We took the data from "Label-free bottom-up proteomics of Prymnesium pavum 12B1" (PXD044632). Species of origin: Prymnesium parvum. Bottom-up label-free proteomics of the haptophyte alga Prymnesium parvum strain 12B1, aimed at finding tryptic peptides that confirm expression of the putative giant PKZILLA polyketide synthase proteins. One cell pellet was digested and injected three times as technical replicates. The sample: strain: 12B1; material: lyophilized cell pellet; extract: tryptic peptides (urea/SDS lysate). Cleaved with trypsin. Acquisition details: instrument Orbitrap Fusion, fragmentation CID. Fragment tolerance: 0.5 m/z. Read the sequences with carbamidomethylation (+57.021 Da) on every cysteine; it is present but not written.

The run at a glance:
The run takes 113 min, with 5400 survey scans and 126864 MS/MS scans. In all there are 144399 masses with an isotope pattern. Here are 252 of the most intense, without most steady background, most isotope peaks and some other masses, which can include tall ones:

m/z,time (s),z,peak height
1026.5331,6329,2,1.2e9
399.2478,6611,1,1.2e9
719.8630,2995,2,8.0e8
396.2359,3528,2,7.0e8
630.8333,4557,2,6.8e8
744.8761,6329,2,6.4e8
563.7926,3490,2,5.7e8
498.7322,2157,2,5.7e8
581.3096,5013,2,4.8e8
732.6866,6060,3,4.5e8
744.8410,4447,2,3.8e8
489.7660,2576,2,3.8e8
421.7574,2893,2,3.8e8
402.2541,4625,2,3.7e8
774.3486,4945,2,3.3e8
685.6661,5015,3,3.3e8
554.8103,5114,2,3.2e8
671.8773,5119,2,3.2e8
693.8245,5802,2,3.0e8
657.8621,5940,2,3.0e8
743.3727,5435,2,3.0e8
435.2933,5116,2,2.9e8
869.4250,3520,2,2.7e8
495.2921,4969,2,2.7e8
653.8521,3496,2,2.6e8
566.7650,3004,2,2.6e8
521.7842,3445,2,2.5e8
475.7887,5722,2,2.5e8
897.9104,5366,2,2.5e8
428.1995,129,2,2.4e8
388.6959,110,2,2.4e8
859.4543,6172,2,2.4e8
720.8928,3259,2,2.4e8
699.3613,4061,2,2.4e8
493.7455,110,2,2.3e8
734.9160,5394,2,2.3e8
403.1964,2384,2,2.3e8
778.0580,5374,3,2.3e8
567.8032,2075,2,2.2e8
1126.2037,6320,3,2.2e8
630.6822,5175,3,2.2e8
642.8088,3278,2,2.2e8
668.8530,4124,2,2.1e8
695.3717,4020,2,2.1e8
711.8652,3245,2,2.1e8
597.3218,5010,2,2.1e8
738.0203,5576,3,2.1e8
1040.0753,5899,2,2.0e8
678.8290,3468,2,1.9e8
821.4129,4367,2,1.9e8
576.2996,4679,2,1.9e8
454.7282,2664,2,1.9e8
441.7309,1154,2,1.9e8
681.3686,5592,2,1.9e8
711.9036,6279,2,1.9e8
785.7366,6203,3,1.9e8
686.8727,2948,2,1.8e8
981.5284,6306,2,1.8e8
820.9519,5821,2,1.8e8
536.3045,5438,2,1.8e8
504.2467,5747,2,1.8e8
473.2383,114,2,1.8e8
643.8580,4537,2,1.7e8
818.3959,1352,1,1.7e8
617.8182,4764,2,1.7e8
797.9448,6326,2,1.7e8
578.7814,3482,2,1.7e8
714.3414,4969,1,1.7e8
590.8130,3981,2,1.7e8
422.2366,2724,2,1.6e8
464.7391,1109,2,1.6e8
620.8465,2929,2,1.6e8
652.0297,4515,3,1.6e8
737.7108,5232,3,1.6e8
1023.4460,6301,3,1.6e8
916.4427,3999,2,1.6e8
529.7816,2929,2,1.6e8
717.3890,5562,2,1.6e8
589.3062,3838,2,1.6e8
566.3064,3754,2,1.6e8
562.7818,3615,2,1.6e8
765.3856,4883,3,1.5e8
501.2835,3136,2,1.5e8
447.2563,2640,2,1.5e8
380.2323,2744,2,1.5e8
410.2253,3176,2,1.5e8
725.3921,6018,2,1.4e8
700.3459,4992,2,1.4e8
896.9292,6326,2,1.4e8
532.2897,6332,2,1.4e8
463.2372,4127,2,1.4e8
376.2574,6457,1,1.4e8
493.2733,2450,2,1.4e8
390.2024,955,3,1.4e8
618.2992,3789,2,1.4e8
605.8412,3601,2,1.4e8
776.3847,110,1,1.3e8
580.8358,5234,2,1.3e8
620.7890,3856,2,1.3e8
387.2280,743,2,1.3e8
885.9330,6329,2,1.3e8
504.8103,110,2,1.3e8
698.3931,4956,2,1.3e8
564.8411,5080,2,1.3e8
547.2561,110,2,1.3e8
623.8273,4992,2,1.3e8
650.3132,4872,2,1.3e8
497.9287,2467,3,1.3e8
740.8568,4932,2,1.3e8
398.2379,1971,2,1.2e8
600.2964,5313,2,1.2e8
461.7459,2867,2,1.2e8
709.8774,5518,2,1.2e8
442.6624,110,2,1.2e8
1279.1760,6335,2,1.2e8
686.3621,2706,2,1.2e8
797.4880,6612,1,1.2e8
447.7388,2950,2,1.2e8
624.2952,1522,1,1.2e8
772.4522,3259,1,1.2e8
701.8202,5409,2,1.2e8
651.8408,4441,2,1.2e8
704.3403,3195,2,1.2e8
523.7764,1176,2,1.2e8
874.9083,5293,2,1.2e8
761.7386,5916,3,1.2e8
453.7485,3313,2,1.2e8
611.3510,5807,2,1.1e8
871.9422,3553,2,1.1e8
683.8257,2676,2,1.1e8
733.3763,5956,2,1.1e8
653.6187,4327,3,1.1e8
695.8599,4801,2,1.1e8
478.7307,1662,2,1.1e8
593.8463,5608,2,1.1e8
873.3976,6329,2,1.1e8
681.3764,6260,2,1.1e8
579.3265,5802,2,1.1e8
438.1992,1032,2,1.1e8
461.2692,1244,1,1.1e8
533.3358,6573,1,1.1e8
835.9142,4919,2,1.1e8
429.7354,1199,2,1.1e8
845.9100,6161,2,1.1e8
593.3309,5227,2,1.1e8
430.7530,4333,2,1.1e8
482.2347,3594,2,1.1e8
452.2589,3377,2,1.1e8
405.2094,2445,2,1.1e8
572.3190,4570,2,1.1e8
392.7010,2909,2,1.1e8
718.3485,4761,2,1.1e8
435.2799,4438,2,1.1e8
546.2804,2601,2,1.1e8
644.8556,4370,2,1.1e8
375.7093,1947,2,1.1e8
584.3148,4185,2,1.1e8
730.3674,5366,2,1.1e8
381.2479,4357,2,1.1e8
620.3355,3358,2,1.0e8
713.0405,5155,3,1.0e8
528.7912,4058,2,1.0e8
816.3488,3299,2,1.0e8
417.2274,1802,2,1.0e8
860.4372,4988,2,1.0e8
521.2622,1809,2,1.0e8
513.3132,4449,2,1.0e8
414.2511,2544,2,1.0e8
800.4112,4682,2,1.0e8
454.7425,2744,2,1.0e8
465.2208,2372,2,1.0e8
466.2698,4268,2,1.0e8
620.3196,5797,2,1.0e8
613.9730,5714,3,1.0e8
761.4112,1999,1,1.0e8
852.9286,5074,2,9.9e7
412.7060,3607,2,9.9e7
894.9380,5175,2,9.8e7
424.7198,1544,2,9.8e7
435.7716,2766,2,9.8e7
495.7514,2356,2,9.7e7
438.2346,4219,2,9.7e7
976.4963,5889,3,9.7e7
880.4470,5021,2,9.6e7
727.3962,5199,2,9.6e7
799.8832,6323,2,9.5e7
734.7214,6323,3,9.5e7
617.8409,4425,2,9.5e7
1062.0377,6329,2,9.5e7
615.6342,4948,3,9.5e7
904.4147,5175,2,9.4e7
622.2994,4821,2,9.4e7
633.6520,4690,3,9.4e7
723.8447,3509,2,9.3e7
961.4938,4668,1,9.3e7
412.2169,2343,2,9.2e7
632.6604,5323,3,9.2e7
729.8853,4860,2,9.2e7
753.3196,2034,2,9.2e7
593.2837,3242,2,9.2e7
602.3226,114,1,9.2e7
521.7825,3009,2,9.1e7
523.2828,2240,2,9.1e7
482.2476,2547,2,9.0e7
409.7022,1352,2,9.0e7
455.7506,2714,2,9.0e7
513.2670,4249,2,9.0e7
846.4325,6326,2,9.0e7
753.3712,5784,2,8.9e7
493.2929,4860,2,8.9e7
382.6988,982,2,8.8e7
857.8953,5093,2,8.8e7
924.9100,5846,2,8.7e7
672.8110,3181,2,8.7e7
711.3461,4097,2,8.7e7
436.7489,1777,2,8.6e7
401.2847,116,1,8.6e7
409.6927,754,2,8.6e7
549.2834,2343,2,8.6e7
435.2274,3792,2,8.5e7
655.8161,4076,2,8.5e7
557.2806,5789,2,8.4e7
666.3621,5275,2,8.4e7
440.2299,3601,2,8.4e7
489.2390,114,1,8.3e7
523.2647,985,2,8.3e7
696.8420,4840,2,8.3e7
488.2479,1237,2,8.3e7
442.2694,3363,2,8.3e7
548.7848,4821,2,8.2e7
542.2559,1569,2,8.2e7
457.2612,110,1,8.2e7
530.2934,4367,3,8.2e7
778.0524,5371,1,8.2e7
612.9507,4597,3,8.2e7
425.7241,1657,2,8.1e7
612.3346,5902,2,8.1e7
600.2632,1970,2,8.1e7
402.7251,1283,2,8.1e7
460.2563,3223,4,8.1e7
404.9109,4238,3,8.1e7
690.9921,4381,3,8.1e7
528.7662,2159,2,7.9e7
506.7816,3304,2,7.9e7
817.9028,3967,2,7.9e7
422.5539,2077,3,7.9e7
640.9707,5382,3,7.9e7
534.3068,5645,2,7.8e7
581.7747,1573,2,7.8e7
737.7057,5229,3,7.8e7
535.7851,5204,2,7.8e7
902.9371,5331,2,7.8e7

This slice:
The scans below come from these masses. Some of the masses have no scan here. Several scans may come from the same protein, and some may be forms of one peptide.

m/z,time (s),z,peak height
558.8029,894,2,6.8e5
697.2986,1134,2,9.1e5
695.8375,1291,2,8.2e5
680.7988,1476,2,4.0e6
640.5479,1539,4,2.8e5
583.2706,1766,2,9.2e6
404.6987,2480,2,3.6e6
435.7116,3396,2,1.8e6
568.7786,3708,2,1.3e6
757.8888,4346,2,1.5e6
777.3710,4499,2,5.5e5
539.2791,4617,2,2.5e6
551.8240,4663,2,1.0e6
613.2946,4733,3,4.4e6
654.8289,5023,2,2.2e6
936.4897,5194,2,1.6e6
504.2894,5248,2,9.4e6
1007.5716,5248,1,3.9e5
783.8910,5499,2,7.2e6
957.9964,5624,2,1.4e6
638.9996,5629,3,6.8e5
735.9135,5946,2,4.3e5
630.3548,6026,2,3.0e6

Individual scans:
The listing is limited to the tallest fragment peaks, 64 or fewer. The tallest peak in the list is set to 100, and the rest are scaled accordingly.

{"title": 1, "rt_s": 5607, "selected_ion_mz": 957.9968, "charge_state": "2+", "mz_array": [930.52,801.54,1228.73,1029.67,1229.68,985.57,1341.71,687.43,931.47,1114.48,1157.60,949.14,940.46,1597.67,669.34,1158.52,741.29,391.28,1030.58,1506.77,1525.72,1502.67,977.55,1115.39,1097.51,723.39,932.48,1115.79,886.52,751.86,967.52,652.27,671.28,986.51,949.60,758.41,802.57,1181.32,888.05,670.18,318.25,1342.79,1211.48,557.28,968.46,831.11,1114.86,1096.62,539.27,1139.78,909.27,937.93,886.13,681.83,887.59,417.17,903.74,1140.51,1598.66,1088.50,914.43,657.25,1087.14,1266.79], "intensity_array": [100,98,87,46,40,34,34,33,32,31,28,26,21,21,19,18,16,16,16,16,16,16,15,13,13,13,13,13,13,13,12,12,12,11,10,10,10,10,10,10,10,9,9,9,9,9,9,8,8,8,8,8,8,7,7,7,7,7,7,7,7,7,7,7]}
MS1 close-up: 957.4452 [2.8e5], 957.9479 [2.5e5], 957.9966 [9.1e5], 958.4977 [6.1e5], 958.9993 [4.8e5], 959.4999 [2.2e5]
Assignments: 318.25 y3 +NGK, 417.17 y4 +V, 801.54 y8, 930.52 y9 +E, 1029.67 y10 +V, 1157.60 y11 +Q, 1228.73 y12 +A, 1341.71 y13 +I, 1525.72 y15 +AL, 886.13 y17^2 +MN, 687.43 b7, 758.41 b8 +A, 886.52 b9 +Q, 985.57 b10 +V, 1114.48 b11 +E, 1597.67 b16, 1140.51 y11-NH3, 557.28 b6-NH3, 669.34 b7-H2O, 741.29 b8-NH3, 967.52 b10-H2O, 1096.62 b11-H2O, 1097.51 b11-NH3, 949.14 precursor-H2O^2, 670.18 b7-H2O M+1, 802.57 y8 M+1, 887.59 b9 M+1, 931.47 y9 M+1, 968.46 b10-H2O M+1, 986.51 b10 M+1, 1030.58 y10 M+1, 1158.52 y11 M+1, 1229.68 y12 M+1, 1342.79 y13 M+1, 1598.66 b16 M+1
Suggested sequence: GSMNALIAQVEPSTVVNGK (confident)
Protein: H(+)-exporting diphosphatase (AB1Y20_001692, A0AB34K908)

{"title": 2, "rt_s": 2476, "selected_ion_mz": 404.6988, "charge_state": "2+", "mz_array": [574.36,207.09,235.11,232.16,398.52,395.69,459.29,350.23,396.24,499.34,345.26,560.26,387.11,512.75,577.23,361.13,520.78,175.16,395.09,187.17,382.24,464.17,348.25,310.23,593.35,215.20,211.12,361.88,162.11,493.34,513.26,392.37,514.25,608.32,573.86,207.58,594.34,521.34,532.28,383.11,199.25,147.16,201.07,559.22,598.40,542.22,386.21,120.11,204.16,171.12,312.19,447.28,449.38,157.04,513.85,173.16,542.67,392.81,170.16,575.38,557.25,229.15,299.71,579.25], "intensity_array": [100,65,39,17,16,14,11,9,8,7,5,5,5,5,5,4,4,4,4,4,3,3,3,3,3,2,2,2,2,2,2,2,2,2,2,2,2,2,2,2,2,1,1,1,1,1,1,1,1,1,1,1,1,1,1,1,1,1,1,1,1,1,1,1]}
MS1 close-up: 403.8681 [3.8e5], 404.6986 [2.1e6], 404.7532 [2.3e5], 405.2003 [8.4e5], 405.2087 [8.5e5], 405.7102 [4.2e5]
Assignments: 175.16 y1 +R, 232.16 y2 +G, 345.26 y3 +L, 459.29 y4 +N, 574.36 y5 +D, 235.11 b2 +SF, 350.23 b3 +D, 464.17 b4 +N, 577.23 b5 +L, 215.20 y2-NH3, 560.26 b5-NH3, 207.09 a2, 395.69 precursor-H2O^2, 575.38 y5 M+1
Suggested sequence: SFDNLGR (probable)
Protein: Uncharacterized protein (AB1Y20_014324, A0AB34IFX8)

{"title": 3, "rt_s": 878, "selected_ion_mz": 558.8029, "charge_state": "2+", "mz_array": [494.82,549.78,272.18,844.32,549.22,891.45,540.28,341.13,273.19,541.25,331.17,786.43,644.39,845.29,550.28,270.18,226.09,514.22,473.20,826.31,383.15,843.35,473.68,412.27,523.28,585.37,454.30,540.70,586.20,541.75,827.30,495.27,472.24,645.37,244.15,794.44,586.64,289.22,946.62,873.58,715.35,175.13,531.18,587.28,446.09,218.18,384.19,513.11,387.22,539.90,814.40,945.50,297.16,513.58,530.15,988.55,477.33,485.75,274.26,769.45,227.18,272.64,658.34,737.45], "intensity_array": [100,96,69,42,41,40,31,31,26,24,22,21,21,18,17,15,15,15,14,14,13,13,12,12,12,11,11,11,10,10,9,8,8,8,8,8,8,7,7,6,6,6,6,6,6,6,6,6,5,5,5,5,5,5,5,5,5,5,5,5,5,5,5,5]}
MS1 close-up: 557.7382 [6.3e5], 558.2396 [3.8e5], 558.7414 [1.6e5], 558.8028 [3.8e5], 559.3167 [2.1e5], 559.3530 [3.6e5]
Assignments: 244.15 y2 +PK, 331.17 y3 +S, 272.18 y5^2 +PD, 737.45 y7 +PP, 794.44 y8 +G, 891.45 y9 +P, 988.55 y10 +P, 494.82 y10^2, 226.09 b2 +KP, 477.33 b5 +PGP, 786.43 b8 +PPD, 769.45 b8-NH3, 549.78 precursor-H2O^2
Suggested sequence: KPPGPPPDSPK (confident)
Protein: NmrA-like domain-containing protein (AB1Y20_003022, A0AB34JDD6)

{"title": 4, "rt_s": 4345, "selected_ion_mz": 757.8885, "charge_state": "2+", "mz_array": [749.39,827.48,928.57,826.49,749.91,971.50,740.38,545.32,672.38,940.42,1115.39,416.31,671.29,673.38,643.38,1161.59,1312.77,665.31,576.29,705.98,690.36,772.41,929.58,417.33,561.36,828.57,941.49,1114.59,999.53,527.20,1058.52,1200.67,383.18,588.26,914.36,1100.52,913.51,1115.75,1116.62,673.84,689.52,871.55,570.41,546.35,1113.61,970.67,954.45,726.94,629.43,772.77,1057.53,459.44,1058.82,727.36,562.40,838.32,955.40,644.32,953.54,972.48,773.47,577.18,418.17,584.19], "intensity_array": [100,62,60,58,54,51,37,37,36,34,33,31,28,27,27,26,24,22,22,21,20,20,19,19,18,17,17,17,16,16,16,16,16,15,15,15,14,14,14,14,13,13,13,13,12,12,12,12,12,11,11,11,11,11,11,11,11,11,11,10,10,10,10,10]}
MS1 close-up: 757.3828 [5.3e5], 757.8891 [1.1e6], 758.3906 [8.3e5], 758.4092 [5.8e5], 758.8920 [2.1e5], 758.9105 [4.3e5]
Assignments: 826.49 y7, 913.51 y8 +S, 1057.53 y10 +SG, 1114.59 y11 +G, 689.52 b8, 383.18 b4-H2O, 527.20 b6-H2O, 671.29 b8-H2O, 545.32 y4 or b6, 970.67 y9 or b11
Suggested sequence: GETLGSGSPALQLER (confident)
Protein: Trafficking protein particle complex subunit 11 (AB1Y20_005361, A0AB34J428)

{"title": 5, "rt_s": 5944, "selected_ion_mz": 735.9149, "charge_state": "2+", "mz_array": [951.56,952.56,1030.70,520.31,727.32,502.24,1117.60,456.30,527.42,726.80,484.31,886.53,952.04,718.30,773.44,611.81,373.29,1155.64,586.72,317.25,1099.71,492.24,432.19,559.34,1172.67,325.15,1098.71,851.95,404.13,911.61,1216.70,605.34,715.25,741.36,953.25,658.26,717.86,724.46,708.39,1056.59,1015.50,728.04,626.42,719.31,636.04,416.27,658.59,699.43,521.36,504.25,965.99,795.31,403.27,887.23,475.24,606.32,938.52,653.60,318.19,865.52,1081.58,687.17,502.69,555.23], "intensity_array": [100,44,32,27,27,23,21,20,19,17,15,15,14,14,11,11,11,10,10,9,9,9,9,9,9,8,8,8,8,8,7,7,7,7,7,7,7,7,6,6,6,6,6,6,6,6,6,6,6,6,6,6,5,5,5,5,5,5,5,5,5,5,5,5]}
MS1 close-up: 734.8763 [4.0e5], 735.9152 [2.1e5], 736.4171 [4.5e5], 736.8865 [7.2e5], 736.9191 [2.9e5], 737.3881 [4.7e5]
Assignments: 456.30 y4, 527.42 y5 +A, 626.42 y6 +V, 951.56 y9 +PID, 1098.71 y10 +F, 636.04 y12^2 +AT, 373.29 b4, 520.31 b5 +F, 1015.50 b10, 724.46 y7-NH3, 1081.58 y10-NH3, 502.24 b5-H2O, 492.24 a5, 726.80 precursor-H2O^2, 521.36 b5 M+1
Suggested sequence: VTATFPIDVAPALR (confident)
Protein: Trafficking protein particle complex subunit 11 (AB1Y20_005361, A0AB34J428)

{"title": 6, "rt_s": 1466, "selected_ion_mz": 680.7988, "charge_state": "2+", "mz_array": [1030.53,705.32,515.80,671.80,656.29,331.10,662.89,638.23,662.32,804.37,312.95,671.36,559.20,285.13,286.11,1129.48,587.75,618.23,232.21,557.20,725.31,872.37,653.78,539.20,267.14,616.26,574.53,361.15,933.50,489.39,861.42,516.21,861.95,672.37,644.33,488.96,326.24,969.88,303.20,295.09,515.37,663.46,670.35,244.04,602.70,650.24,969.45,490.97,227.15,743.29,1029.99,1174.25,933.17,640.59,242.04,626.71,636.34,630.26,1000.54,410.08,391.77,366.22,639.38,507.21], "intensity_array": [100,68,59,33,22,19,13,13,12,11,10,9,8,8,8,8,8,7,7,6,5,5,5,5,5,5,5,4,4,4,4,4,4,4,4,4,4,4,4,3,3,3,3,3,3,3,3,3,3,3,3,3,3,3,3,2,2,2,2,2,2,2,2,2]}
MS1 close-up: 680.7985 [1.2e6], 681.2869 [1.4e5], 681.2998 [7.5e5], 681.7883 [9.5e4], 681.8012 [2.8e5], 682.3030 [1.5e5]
Assignments: 232.21 y2 +GR, 361.15 y3 +E, 489.39 y4 +Q, 618.23 y5 +E, 705.32 y6 +S, 804.37 y7 +V, 933.50 y8 +E, 1030.53 y9 +P, 515.80 y9^2, 559.20 y10^2 +S, 587.75 y11^2 +G, 244.04 b3 +ADG, 331.10 b4 +S, 557.20 b6 +PE, 656.29 b7 +V, 743.29 b8 +S, 872.37 b9 +E, 1000.54 b10 +Q, 1129.48 b11 +E, 410.08 b5-H2O, 539.20 b6-H2O, 638.23 b7-H2O, 725.31 b8-H2O, 303.20 a4, 671.80 precursor-H2O^2, 639.38 b7-H2O M+1
Suggested sequence: ADGSPEVSEQEGR (confident)
Protein: Uncharacterized protein (AB1Y20_014324, A0AB34IFX8)

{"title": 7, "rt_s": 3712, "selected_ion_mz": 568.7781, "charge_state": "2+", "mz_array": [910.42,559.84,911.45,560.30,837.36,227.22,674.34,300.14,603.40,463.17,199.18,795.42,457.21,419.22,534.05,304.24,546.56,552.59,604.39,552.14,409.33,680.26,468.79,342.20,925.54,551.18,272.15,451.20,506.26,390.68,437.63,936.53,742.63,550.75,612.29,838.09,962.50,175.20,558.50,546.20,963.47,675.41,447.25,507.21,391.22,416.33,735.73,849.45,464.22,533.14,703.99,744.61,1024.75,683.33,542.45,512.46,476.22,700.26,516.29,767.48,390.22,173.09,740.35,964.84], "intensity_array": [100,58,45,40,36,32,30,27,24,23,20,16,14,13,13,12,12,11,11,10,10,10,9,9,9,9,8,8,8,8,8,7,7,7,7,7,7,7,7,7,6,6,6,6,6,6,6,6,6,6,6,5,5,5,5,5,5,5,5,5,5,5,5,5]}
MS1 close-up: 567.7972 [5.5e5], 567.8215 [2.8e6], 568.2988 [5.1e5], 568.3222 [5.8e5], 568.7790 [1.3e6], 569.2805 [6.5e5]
Assignments: 175.20 y1 +R, 304.24 y2 +E, 451.20 y3 +F, 680.26 y5 +QT, 795.42 y6 +D, 910.42 y7 +D, 512.46 y8^2 +L, 227.22 b2 +LL, 342.20 b3 +D, 457.21 b4 +D, 962.50 b8, 199.18 a2, 559.84 precursor-H2O^2, 911.45 y7 M+1
Suggested sequence: LLDDQTFER (confident)
Protein: DNA damage-binding protein 1 (AB1Y20_020120, A0AB34JTS6)

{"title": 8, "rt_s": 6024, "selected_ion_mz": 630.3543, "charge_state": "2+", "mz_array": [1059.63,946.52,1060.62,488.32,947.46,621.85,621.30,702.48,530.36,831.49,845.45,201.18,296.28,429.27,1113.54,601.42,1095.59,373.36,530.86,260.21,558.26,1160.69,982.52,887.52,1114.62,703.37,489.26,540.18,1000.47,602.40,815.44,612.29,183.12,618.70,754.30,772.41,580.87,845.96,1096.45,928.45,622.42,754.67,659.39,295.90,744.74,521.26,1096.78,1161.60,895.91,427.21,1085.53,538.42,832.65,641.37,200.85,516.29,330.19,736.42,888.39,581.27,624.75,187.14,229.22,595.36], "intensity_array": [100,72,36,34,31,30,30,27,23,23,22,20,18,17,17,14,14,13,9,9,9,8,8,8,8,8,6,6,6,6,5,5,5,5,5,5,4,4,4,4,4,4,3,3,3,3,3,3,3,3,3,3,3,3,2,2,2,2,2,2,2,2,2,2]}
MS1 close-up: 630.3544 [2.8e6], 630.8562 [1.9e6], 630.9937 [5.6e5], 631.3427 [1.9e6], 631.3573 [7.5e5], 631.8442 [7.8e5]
Assignments: 260.21 y2 +IK, 373.36 y3 +L, 488.32 y4 +D, 601.42 y5 +L, 702.48 y6 +T, 831.49 y7 +E, 946.52 y8 +D, 1059.63 y9 +I, 1160.69 y10 +T, 580.87 y10^2, 201.18 b2 +VT, 429.27 b4 +ID, 558.26 b5 +E, 659.39 b6 +T, 772.41 b7 +L, 887.52 b8 +D, 1000.47 b9 +L, 1113.54 b10 +I, 928.45 y8-H2O, 183.12 b2-H2O, 296.28 b3-H2O, 641.37 b6-H2O, 982.52 b9-H2O, 1095.59 b10-H2O, 530.36 y9^2 or a5, 621.85 precursor-H2O^2, 489.26 y4 M+1, 602.40 y5 M+1, 703.37 y6 M+1, 832.65 y7 M+1, 888.39 b8 M+1, 947.46 y8 M+1, 1060.62 y9 M+1, 1096.45 b10-H2O M+1, 1114.62 b10 M+1, 1161.60 y10 M+1
Suggested sequence: VTIDETLDLIK (confident)
Protein: Uncharacterized protein (AB1Y20_014324, A0AB34IFX8)

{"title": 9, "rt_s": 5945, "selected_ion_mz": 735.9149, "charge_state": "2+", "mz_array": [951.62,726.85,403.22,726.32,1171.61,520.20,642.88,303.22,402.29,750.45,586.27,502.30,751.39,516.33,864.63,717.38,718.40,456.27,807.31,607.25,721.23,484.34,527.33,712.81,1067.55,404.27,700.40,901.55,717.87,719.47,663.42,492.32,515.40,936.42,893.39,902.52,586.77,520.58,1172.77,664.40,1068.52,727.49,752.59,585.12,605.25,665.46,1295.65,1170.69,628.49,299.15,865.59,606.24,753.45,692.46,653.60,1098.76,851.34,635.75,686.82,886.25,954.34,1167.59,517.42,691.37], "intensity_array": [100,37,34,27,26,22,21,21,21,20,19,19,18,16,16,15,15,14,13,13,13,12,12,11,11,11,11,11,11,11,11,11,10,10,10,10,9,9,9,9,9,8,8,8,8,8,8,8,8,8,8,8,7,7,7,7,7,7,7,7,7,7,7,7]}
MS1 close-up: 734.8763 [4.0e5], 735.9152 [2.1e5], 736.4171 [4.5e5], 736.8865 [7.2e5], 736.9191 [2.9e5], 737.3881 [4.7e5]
Same precursor as scan 5 and at about the same time. Recurring here: that scan's b5, y4, y5, y9, y10 and y12^2.
Assignments: 456.27 y4, 527.33 y5 +A, 951.62 y9, 1098.76 y10 +F, 635.75 y12^2 +AT, 520.20 b5, 502.30 b5-H2O, 492.32 a5, 726.85 precursor-H2O^2
Suggested sequence: VTATFPIDVAPALR (probable)
Protein: Trafficking protein particle complex subunit 11 (AB1Y20_005361, A0AB34J428)

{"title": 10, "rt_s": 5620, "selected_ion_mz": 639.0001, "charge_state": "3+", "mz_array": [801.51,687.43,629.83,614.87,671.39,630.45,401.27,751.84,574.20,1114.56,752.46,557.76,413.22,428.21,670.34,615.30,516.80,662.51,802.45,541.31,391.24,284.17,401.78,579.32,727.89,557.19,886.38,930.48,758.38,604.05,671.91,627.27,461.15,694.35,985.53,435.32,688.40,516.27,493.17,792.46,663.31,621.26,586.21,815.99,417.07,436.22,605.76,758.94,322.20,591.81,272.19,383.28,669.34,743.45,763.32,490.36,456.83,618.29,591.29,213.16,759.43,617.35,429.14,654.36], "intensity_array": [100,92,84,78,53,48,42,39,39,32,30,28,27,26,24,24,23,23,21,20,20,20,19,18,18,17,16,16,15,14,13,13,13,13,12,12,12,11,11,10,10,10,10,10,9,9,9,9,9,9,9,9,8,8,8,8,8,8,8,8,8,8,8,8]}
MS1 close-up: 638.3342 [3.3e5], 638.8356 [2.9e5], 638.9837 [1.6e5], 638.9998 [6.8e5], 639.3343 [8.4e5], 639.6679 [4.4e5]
Same neutral mass as scan 1, in a different charge state and at about the same time. The peaks in common include scan 1's b7, b8, b10, b11, y8 and y9.
Assignments: 516.27 y5, 617.35 y6 +T, 801.51 y8 +PS, 401.27 y8^2, 930.48 y9 +E, 579.32 y11^2 +QV, 614.87 y12^2 +A, 671.39 y13^2 +I, 727.89 y14^2 +L, 461.15 b5, 574.20 b6 +L, 687.43 b7 +I, 758.38 b8 +A, 985.53 b10 +QV, 1114.56 b11 +E, 557.76 b11^2, 456.83 y9-H2O^2, 669.34 b7-H2O, 670.34 b7-NH3, 886.38 y17^2 or b9, 688.40 b7 M+1, 802.45 y8 M+1
Suggested sequence: GSMNALIAQVEPSTVVNGK (confident)
Protein: H(+)-exporting diphosphatase (AB1Y20_001692, A0AB34K908)

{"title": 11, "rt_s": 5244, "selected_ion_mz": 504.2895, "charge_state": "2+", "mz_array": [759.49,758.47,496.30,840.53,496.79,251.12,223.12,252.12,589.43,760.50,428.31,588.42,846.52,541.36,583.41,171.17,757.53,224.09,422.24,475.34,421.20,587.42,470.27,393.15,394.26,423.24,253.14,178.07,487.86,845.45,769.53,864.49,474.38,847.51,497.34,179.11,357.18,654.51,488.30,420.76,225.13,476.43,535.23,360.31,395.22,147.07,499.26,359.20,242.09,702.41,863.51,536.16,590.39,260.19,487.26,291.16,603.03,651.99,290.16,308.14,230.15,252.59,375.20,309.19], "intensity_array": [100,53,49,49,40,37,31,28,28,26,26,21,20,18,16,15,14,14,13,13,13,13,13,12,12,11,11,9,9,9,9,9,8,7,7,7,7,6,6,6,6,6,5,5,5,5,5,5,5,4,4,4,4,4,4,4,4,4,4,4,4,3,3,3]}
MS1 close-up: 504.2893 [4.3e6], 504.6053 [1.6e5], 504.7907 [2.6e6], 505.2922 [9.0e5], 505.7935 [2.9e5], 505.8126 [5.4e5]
Assignments: 147.07 y1 +K, 260.19 y2 +L, 359.20 y3 +V, 474.38 y4 +D, 587.42 y5 +I, 757.53 y7 +GL, 251.12 b2 +YS, 308.14 b3 +G, 421.20 b4 +L, 290.16 b3-H2O, 223.12 a2
Suggested sequence: YSGLIDVLK (probable)
Protein: NmrA-like domain-containing protein (AB1Y20_003022, A0AB34JDD6)

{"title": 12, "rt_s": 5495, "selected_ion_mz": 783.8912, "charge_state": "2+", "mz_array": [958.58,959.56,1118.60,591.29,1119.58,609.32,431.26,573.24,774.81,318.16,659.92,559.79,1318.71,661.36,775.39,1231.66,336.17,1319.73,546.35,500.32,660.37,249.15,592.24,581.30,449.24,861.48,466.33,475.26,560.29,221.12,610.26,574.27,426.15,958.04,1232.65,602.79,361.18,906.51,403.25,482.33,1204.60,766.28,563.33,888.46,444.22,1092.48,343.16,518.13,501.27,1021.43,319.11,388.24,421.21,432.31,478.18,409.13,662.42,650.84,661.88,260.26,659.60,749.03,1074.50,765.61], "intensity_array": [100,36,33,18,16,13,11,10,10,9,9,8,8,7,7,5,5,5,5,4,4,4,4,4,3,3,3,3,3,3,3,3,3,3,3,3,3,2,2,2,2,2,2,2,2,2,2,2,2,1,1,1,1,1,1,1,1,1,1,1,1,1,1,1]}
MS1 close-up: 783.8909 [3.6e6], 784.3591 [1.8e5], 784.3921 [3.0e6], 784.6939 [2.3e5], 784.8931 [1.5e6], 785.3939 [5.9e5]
Assignments: 260.26 y2 +LK, 388.24 y3 +Q, 475.26 y4 +S, 546.35 y5 +A, 661.36 y6 +D, 861.48 y8 +SL, 958.58 y9 +P, 1118.60 y10 +C, 559.79 y10^2, 1231.66 y11 +L, 1318.71 y12 +S, 659.92 y12^2, 249.15 b2 +TF, 336.17 b3 +S, 449.24 b4 +L, 609.32 b5 +C, 906.51 b8 +PSL, 1092.48 b10 +DA, 318.16 b3-H2O, 431.26 b4-H2O, 591.29 b5-H2O, 888.46 b8-H2O, 1074.50 b10-H2O, 221.12 a2, 581.30 a5, 774.81 precursor-H2O^2, 432.31 b4-H2O M+1, 610.26 b5 M+1, 959.56 y9 M+1, 1119.58 y10 M+1, 1232.65 y11 M+1, 1319.73 y12 M+1
Suggested sequence: TFSLCPSLDASQLK (confident)
Protein: NmrA-like domain-containing protein (AB1Y20_003022, A0AB34JDD6)

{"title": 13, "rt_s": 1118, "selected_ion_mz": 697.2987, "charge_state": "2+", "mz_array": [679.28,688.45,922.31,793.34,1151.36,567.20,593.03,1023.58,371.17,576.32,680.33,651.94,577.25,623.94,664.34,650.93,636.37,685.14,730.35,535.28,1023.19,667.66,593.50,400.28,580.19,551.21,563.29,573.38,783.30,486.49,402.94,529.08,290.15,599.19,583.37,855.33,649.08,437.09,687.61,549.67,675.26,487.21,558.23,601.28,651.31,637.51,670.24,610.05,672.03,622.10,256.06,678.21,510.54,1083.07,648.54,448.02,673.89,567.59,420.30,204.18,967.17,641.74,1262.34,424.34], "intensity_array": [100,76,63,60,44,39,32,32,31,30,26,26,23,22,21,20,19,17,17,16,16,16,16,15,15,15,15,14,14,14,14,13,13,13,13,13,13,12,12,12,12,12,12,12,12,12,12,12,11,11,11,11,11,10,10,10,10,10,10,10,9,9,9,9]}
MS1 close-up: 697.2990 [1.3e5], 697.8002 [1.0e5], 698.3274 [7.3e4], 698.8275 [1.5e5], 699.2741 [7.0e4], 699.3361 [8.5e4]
Assignments: 593.03 y5, 664.34 y6 +A, 793.34 y7 +E, 922.31 y8 +E, 1023.58 y9 +T, 1151.36 y10 +Q, 371.17 b3 +LEQ, 601.28 b5 +TE, 730.35 b6 +E, 567.20 y10-H2O^2, 583.37 b5-H2O, 783.30 b7-H2O, 573.38 a5, 576.32 y10^2 or y5-NH3, 688.45 precursor-H2O^2
Suggested sequence: LEQTEEADDSEK (confident)
Protein: Uncharacterized protein (AB1Y20_014324, A0AB34IFX8)

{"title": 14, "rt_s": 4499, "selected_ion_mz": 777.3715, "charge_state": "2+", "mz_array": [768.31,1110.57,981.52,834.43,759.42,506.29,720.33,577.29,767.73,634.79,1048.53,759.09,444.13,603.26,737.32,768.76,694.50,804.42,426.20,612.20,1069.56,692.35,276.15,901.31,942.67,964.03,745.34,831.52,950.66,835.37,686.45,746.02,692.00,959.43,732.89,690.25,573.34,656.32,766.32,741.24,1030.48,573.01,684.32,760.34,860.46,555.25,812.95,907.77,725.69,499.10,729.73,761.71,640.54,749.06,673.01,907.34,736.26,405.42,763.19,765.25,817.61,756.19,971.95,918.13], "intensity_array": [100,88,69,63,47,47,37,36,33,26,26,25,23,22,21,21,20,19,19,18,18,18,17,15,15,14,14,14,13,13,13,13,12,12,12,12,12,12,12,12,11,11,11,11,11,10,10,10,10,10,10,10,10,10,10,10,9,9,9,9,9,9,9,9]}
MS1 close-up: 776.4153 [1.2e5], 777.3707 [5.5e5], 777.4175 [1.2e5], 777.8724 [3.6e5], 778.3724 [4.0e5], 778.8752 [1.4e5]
Assignments: 276.15 y2 +TR, 506.29 y4 +TE, 577.29 y5 +A, 690.25 y6 +I, 834.43 y8 +GS, 981.52 y9 +F, 1110.57 y10 +E, 444.13 b5, 573.34 b6 +E, 720.33 b7 +F, 1048.53 b11, 426.20 b5-H2O, 555.25 b6-H2O, 959.43 b10-H2O, 1030.48 b11-H2O, 759.42 b8-H2O or y7-H2O, 768.31 precursor-H2O^2, 835.37 y8 M+1
Suggested sequence: ATDGVEFGSIATETR (confident)
Protein: Uncharacterized protein (AB1Y20_004159, A0AB34J8C4)

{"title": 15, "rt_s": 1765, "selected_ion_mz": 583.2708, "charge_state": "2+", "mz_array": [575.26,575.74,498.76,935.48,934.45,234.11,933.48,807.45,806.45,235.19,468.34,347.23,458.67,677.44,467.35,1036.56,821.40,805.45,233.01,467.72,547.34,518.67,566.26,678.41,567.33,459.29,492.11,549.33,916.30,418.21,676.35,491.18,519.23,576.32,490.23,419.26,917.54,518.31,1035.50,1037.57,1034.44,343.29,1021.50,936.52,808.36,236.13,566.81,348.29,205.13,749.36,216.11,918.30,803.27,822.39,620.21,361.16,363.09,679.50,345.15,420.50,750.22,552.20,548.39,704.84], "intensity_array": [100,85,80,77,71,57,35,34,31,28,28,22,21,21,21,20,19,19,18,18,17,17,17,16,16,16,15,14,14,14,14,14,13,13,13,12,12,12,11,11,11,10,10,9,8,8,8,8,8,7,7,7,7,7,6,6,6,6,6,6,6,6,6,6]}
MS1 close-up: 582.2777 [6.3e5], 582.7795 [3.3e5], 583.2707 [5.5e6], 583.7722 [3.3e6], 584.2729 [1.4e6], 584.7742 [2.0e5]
Assignments: 234.11 y2 +SK, 347.23 y3 +I, 418.21 y4 +A, 547.34 y5 +E, 676.35 y6 +E, 805.45 y7 +E, 933.48 y8 +Q, 467.35 y8^2, 1034.44 y9 +T, 233.01 b2 +MT, 361.16 b3 +Q, 490.23 b4 +E, 205.13 a2, 548.39 y5 M+1
Suggested sequence: MTQEEEAISK (confident)
Protein: NmrA-like domain-containing protein (AB1Y20_003022, A0AB34JDD6)

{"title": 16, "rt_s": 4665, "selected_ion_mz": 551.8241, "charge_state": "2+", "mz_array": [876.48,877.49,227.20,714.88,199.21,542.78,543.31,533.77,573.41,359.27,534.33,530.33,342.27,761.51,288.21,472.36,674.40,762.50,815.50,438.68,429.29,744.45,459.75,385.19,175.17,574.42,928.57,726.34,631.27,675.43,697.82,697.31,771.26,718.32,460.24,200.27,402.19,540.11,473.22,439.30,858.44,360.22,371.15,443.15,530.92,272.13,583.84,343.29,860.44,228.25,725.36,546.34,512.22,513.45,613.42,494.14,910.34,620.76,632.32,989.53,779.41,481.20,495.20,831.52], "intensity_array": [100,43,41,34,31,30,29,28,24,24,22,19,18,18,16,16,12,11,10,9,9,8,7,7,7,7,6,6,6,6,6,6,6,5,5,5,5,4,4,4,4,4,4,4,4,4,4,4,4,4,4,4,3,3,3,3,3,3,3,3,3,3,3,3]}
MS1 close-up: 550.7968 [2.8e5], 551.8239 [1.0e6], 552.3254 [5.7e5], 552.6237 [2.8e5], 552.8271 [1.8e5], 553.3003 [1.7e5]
Assignments: 175.17 y1 +R, 288.21 y2 +L, 359.27 y3 +A, 472.36 y4 +L, 573.41 y5 +T, 674.40 y6 +T, 761.51 y7 +S, 876.48 y8 +D, 438.68 y8^2, 989.53 y9 +L, 227.20 b2 +LL, 342.27 b3 +D, 429.29 b4 +S, 530.33 b5 +T, 631.27 b6 +T, 815.50 b8 +LA, 928.57 b9 +L, 858.44 y8-H2O, 512.22 b5-H2O, 613.42 b6-H2O, 726.34 b7-H2O, 199.21 a2, 542.78 precursor-H2O^2, 360.22 y3 M+1, 473.22 y4 M+1, 574.42 y5 M+1, 632.32 b6 M+1, 675.43 y6 M+1, 762.50 y7 M+1, 877.49 y8 M+1
Suggested sequence: LLDSTTLALR (confident)
Protein: DNA damage-binding protein 1 (AB1Y20_020120, A0AB34JTS6)

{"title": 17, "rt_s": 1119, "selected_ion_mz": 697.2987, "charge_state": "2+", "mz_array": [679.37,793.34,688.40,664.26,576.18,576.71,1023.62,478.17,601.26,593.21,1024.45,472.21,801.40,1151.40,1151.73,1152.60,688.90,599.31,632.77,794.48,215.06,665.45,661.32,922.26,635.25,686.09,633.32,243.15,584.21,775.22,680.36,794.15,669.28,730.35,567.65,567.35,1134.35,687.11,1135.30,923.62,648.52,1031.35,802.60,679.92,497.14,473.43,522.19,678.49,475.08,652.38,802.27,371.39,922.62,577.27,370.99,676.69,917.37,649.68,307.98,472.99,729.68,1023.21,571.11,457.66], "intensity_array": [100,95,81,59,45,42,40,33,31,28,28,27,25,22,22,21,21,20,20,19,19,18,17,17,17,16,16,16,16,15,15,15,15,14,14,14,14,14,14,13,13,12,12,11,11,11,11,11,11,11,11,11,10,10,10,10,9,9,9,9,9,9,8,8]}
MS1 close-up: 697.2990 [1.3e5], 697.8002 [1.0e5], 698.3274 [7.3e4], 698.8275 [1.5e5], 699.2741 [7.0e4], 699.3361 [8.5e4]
Same precursor as scan 13 and at about the same time. Recurring here: scan 13's b5, b6, y5, y6, y7, y8, y9 and y10.
Assignments: 478.17 y4, 593.21 y5 +D, 664.26 y6 +A, 793.34 y7 +E, 922.26 y8 +E, 1023.62 y9 +T, 1151.40 y10 +Q, 576.71 y10^2, 243.15 b2 +LE, 472.21 b4 +QT, 601.26 b5 +E, 730.35 b6 +E, 801.40 b7 +A, 1031.35 b9 +DD, 584.21 b5-NH3, 215.06 a2, 688.40 precursor-H2O^2, 665.45 y6 M+1, 794.15 y7 M+1, 802.27 b7 M+1, 1024.45 y9 M+1
Suggested sequence: LEQTEEADDSEK (confident)
Protein: Uncharacterized protein (AB1Y20_014324, A0AB34IFX8)

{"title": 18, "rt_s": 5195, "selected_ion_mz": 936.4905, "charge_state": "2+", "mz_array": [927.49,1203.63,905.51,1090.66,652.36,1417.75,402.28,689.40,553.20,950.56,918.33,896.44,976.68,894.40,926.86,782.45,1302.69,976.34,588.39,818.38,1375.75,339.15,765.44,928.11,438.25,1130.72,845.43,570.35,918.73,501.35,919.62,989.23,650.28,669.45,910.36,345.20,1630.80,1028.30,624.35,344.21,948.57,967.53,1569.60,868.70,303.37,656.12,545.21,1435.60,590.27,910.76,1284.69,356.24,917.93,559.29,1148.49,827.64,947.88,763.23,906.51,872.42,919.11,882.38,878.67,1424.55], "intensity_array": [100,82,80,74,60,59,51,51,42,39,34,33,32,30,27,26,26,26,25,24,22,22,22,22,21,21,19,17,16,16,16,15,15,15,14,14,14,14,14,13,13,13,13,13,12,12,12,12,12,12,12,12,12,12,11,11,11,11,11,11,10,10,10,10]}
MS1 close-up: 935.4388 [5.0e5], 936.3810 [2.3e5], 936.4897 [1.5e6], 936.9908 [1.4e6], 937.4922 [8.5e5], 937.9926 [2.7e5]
Assignments: 402.28 y3 +VQR, 501.35 y4 +V, 588.39 y5 +S, 689.40 y6 +T, 818.38 y7 +E, 905.51 y8 +S, 976.68 y9 +A, 1090.66 y10 +N, 1203.63 y11 +L, 1302.69 y12 +V, 1417.75 y13 +D, 1630.80 y15 +NV, 872.42 y16^2 +L, 356.24 b3 +QLN, 669.45 b6 +VDV, 782.45 b7 +L, 896.44 b8 +N, 967.53 b9 +A, 1284.69 b12 +SET, 339.15 b3-NH3, 438.25 b4-NH3, 553.20 b5-NH3, 765.44 b7-NH3, 570.35 b5 or y5-H2O, 927.49 precursor-H2O^2, 906.51 y8 M+1
Suggested sequence: QLNVDVLNASETSVVQR (confident)
Protein: Uncharacterized protein (AB1Y20_014324, A0AB34IFX8)

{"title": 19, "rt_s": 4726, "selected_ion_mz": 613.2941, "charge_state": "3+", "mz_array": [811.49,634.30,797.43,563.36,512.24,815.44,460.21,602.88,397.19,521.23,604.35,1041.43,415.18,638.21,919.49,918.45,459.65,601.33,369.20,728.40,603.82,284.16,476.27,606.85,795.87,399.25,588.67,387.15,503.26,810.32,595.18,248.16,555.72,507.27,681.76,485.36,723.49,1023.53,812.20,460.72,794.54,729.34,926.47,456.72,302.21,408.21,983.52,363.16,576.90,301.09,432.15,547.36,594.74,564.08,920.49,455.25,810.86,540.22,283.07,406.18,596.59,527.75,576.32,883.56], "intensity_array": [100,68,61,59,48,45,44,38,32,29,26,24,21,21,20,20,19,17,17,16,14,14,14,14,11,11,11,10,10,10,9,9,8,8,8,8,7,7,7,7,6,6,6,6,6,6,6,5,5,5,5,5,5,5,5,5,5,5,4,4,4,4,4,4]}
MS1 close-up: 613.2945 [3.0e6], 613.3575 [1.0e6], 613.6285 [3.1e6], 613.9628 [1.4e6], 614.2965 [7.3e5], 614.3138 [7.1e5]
Assignments: 248.16 y2 +TK, 363.16 y3 +D, 476.27 y4 +L, 563.36 y5 +S, 634.30 y6 +A, 797.43 y7 +Y, 926.47 y8 +E, 512.24 y9^2 +P, 555.72 y10^2 +S, 810.32 y14^2, 455.25 b4, 728.40 b6 +LC, 815.44 b7 +S, 408.21 b7^2, 456.72 b8^2 +P, 1041.43 b9 +E, 521.23 b9^2, 602.88 b10^2 +Y, 638.21 b11^2 +A, 681.76 b12^2 +S, 795.87 b14^2 +LD, 503.26 y9-H2O^2, 399.25 y7^2 or b7-H2O^2
Suggested sequence: AFVHLCSPEYASLDTK (confident)
Protein: NmrA-like domain-containing protein (AB1Y20_003022, A0AB34JDD6)

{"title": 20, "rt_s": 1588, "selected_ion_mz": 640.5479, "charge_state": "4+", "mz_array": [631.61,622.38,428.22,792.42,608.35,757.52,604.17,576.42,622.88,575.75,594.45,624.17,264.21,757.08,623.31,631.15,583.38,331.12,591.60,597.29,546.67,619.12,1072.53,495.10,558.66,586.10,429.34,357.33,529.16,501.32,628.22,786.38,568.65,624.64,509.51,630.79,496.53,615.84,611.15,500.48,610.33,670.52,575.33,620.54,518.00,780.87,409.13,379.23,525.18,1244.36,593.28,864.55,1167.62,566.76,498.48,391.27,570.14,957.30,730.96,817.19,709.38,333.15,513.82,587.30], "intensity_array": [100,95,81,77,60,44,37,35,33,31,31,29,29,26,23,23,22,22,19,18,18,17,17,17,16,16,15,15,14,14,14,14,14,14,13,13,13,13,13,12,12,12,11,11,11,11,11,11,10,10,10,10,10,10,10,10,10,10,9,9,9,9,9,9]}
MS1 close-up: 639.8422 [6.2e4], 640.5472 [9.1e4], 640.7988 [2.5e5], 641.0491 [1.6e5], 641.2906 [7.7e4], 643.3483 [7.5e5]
Assignments: 331.12 y3 +SPK, 792.42 y23^3, 957.30 b9, 1072.53 b10 +D, 1244.36 b12 +GD, 786.38 b15^2 +AKK, 608.35 b18^3 +PPG, 428.22 y4-H2O, 264.21 b3-H2O, 622.88 y12^2 or b12^2, 429.34 y4-H2O M+1
Suggested sequence: SPPSDDDKDDGDAKKPPGPPPDSPK (probable)
Protein: NmrA-like domain-containing protein (AB1Y20_003022, A0AB34JDD6)

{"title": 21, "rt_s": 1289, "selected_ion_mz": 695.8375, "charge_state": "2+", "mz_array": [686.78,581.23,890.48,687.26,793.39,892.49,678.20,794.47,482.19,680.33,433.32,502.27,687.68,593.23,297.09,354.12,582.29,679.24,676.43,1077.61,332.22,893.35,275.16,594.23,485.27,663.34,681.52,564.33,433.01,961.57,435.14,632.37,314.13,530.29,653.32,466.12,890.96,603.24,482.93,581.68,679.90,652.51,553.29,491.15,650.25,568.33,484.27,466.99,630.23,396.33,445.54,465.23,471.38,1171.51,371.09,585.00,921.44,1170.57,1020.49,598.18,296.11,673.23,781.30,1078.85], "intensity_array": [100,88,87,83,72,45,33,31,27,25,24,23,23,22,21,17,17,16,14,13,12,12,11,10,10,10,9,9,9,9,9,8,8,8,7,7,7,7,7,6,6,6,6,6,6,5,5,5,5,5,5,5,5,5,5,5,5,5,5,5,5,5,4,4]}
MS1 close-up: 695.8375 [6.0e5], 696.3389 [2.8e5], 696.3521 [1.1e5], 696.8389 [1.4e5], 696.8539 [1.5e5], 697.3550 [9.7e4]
Assignments: 275.16 y3 +AGK, 332.22 y4 +G, 433.32 y5 +T, 593.23 y6 +C, 793.39 y8 +VT, 892.49 y9 +V, 1020.49 y10 +Q, 1077.61 y11 +G, 314.13 b3 +QGQ, 371.09 b4 +G, 598.18 b6 +QV, 676.43 y7-H2O, 296.11 b3-H2O, 297.09 b3-NH3, 354.12 b4-NH3, 482.19 b5-NH3, 581.23 b6-NH3, 680.33 b7-NH3, 1170.57 b12-NH3, 471.38 a5, 686.78 precursor-H2O^2, 594.23 y6 M+1, 681.52 b7-NH3 M+1, 794.47 y8 M+1, 893.35 y9 M+1
Suggested sequence: QGQGQVVTCTGAGK (confident)
Protein: DNA damage-binding protein 1 (AB1Y20_020120, A0AB34JTS6)

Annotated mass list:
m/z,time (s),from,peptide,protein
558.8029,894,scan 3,KPPGPPPDSPK,NmrA-like domain-containing protein (A0AB34JDD6)
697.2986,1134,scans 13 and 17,LEQTEEADDSEK,Uncharacterized protein (A0AB34IFX8)
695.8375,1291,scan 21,QGQGQVVTCTGAGK,DNA damage-binding protein 1 (A0AB34JTS6)
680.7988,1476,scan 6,ADGSPEVSEQEGR,Uncharacterized protein (A0AB34IFX8)
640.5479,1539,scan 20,SPPSDDDKDDGDAKKPPGPPPDSPK,NmrA-like domain-containing protein (A0AB34JDD6)
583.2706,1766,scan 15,MTQEEEAISK,NmrA-like domain-containing protein (A0AB34JDD6)
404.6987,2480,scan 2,SFDNLGR,Uncharacterized protein (A0AB34IFX8)
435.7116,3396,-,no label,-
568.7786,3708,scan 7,LLDDQTFER,DNA damage-binding protein 1 (A0AB34JTS6)
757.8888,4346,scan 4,GETLGSGSPALQLER,Trafficking protein particle complex subunit 11 (A0AB34J428)
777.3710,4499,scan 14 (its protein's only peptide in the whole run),ATDGVEFGSIATETR,Uncharacterized protein (A0AB34J8C4) (rests on one peptide)
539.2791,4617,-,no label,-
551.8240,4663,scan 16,LLDSTTLALR,DNA damage-binding protein 1 (A0AB34JTS6)
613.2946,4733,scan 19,AFVHLCSPEYASLDTK,NmrA-like domain-containing protein (A0AB34JDD6)
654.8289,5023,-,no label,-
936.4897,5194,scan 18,QLNVDVLNASETSVVQR,Uncharacterized protein (A0AB34IFX8)
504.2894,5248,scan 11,YSGLIDVLK,NmrA-like domain-containing protein (A0AB34JDD6)
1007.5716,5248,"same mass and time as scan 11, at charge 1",YSGLIDVLK,NmrA-like domain-containing protein (A0AB34JDD6)
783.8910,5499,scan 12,TFSLCPSLDASQLK,NmrA-like domain-containing protein (A0AB34JDD6)
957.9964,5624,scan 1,GSMNALIAQVEPSTVVNGK,H(+)-exporting diphosphatase (A0AB34K908)
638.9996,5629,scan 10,GSMNALIAQVEPSTVVNGK,H(+)-exporting diphosphatase (A0AB34K908)
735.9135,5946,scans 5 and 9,VTATFPIDVAPALR,Trafficking protein particle complex subunit 11 (A0AB34J428)
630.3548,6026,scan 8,VTIDETLDLIK,Uncharacterized protein (A0AB34IFX8)

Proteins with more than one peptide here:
- Scans 2, 6, 8, 13, 17 and 18: 5 peptides of Uncharacterized protein (AB1Y20_014324, A0AB34IFX8). These scans cover residues 61-72, 102-112, 151-167, 206-212 and 233-245 of its 307 residues.
- Scans 3, 11, 12, 15, 19 and 20: 6 peptides of NmrA-like domain-containing protein (AB1Y20_003022, A0AB34JDD6). These scans cover residues 119-127, 168-183, 248-261, 295-304 and 353-377 of its 390 residues.
- Scans 4, 5 and 9: 2 peptides of Trafficking protein particle complex subunit 11 (AB1Y20_005361, A0AB34J428). These scans cover residues 795-809 and 849-862 of its 1125 residues.
- Scans 7, 16 and 21: 3 peptides of DNA damage-binding protein 1 (AB1Y20_020120, A0AB34JTS6). These scans cover residues 358-371, 463-472 and 762-770 of its 1104 residues.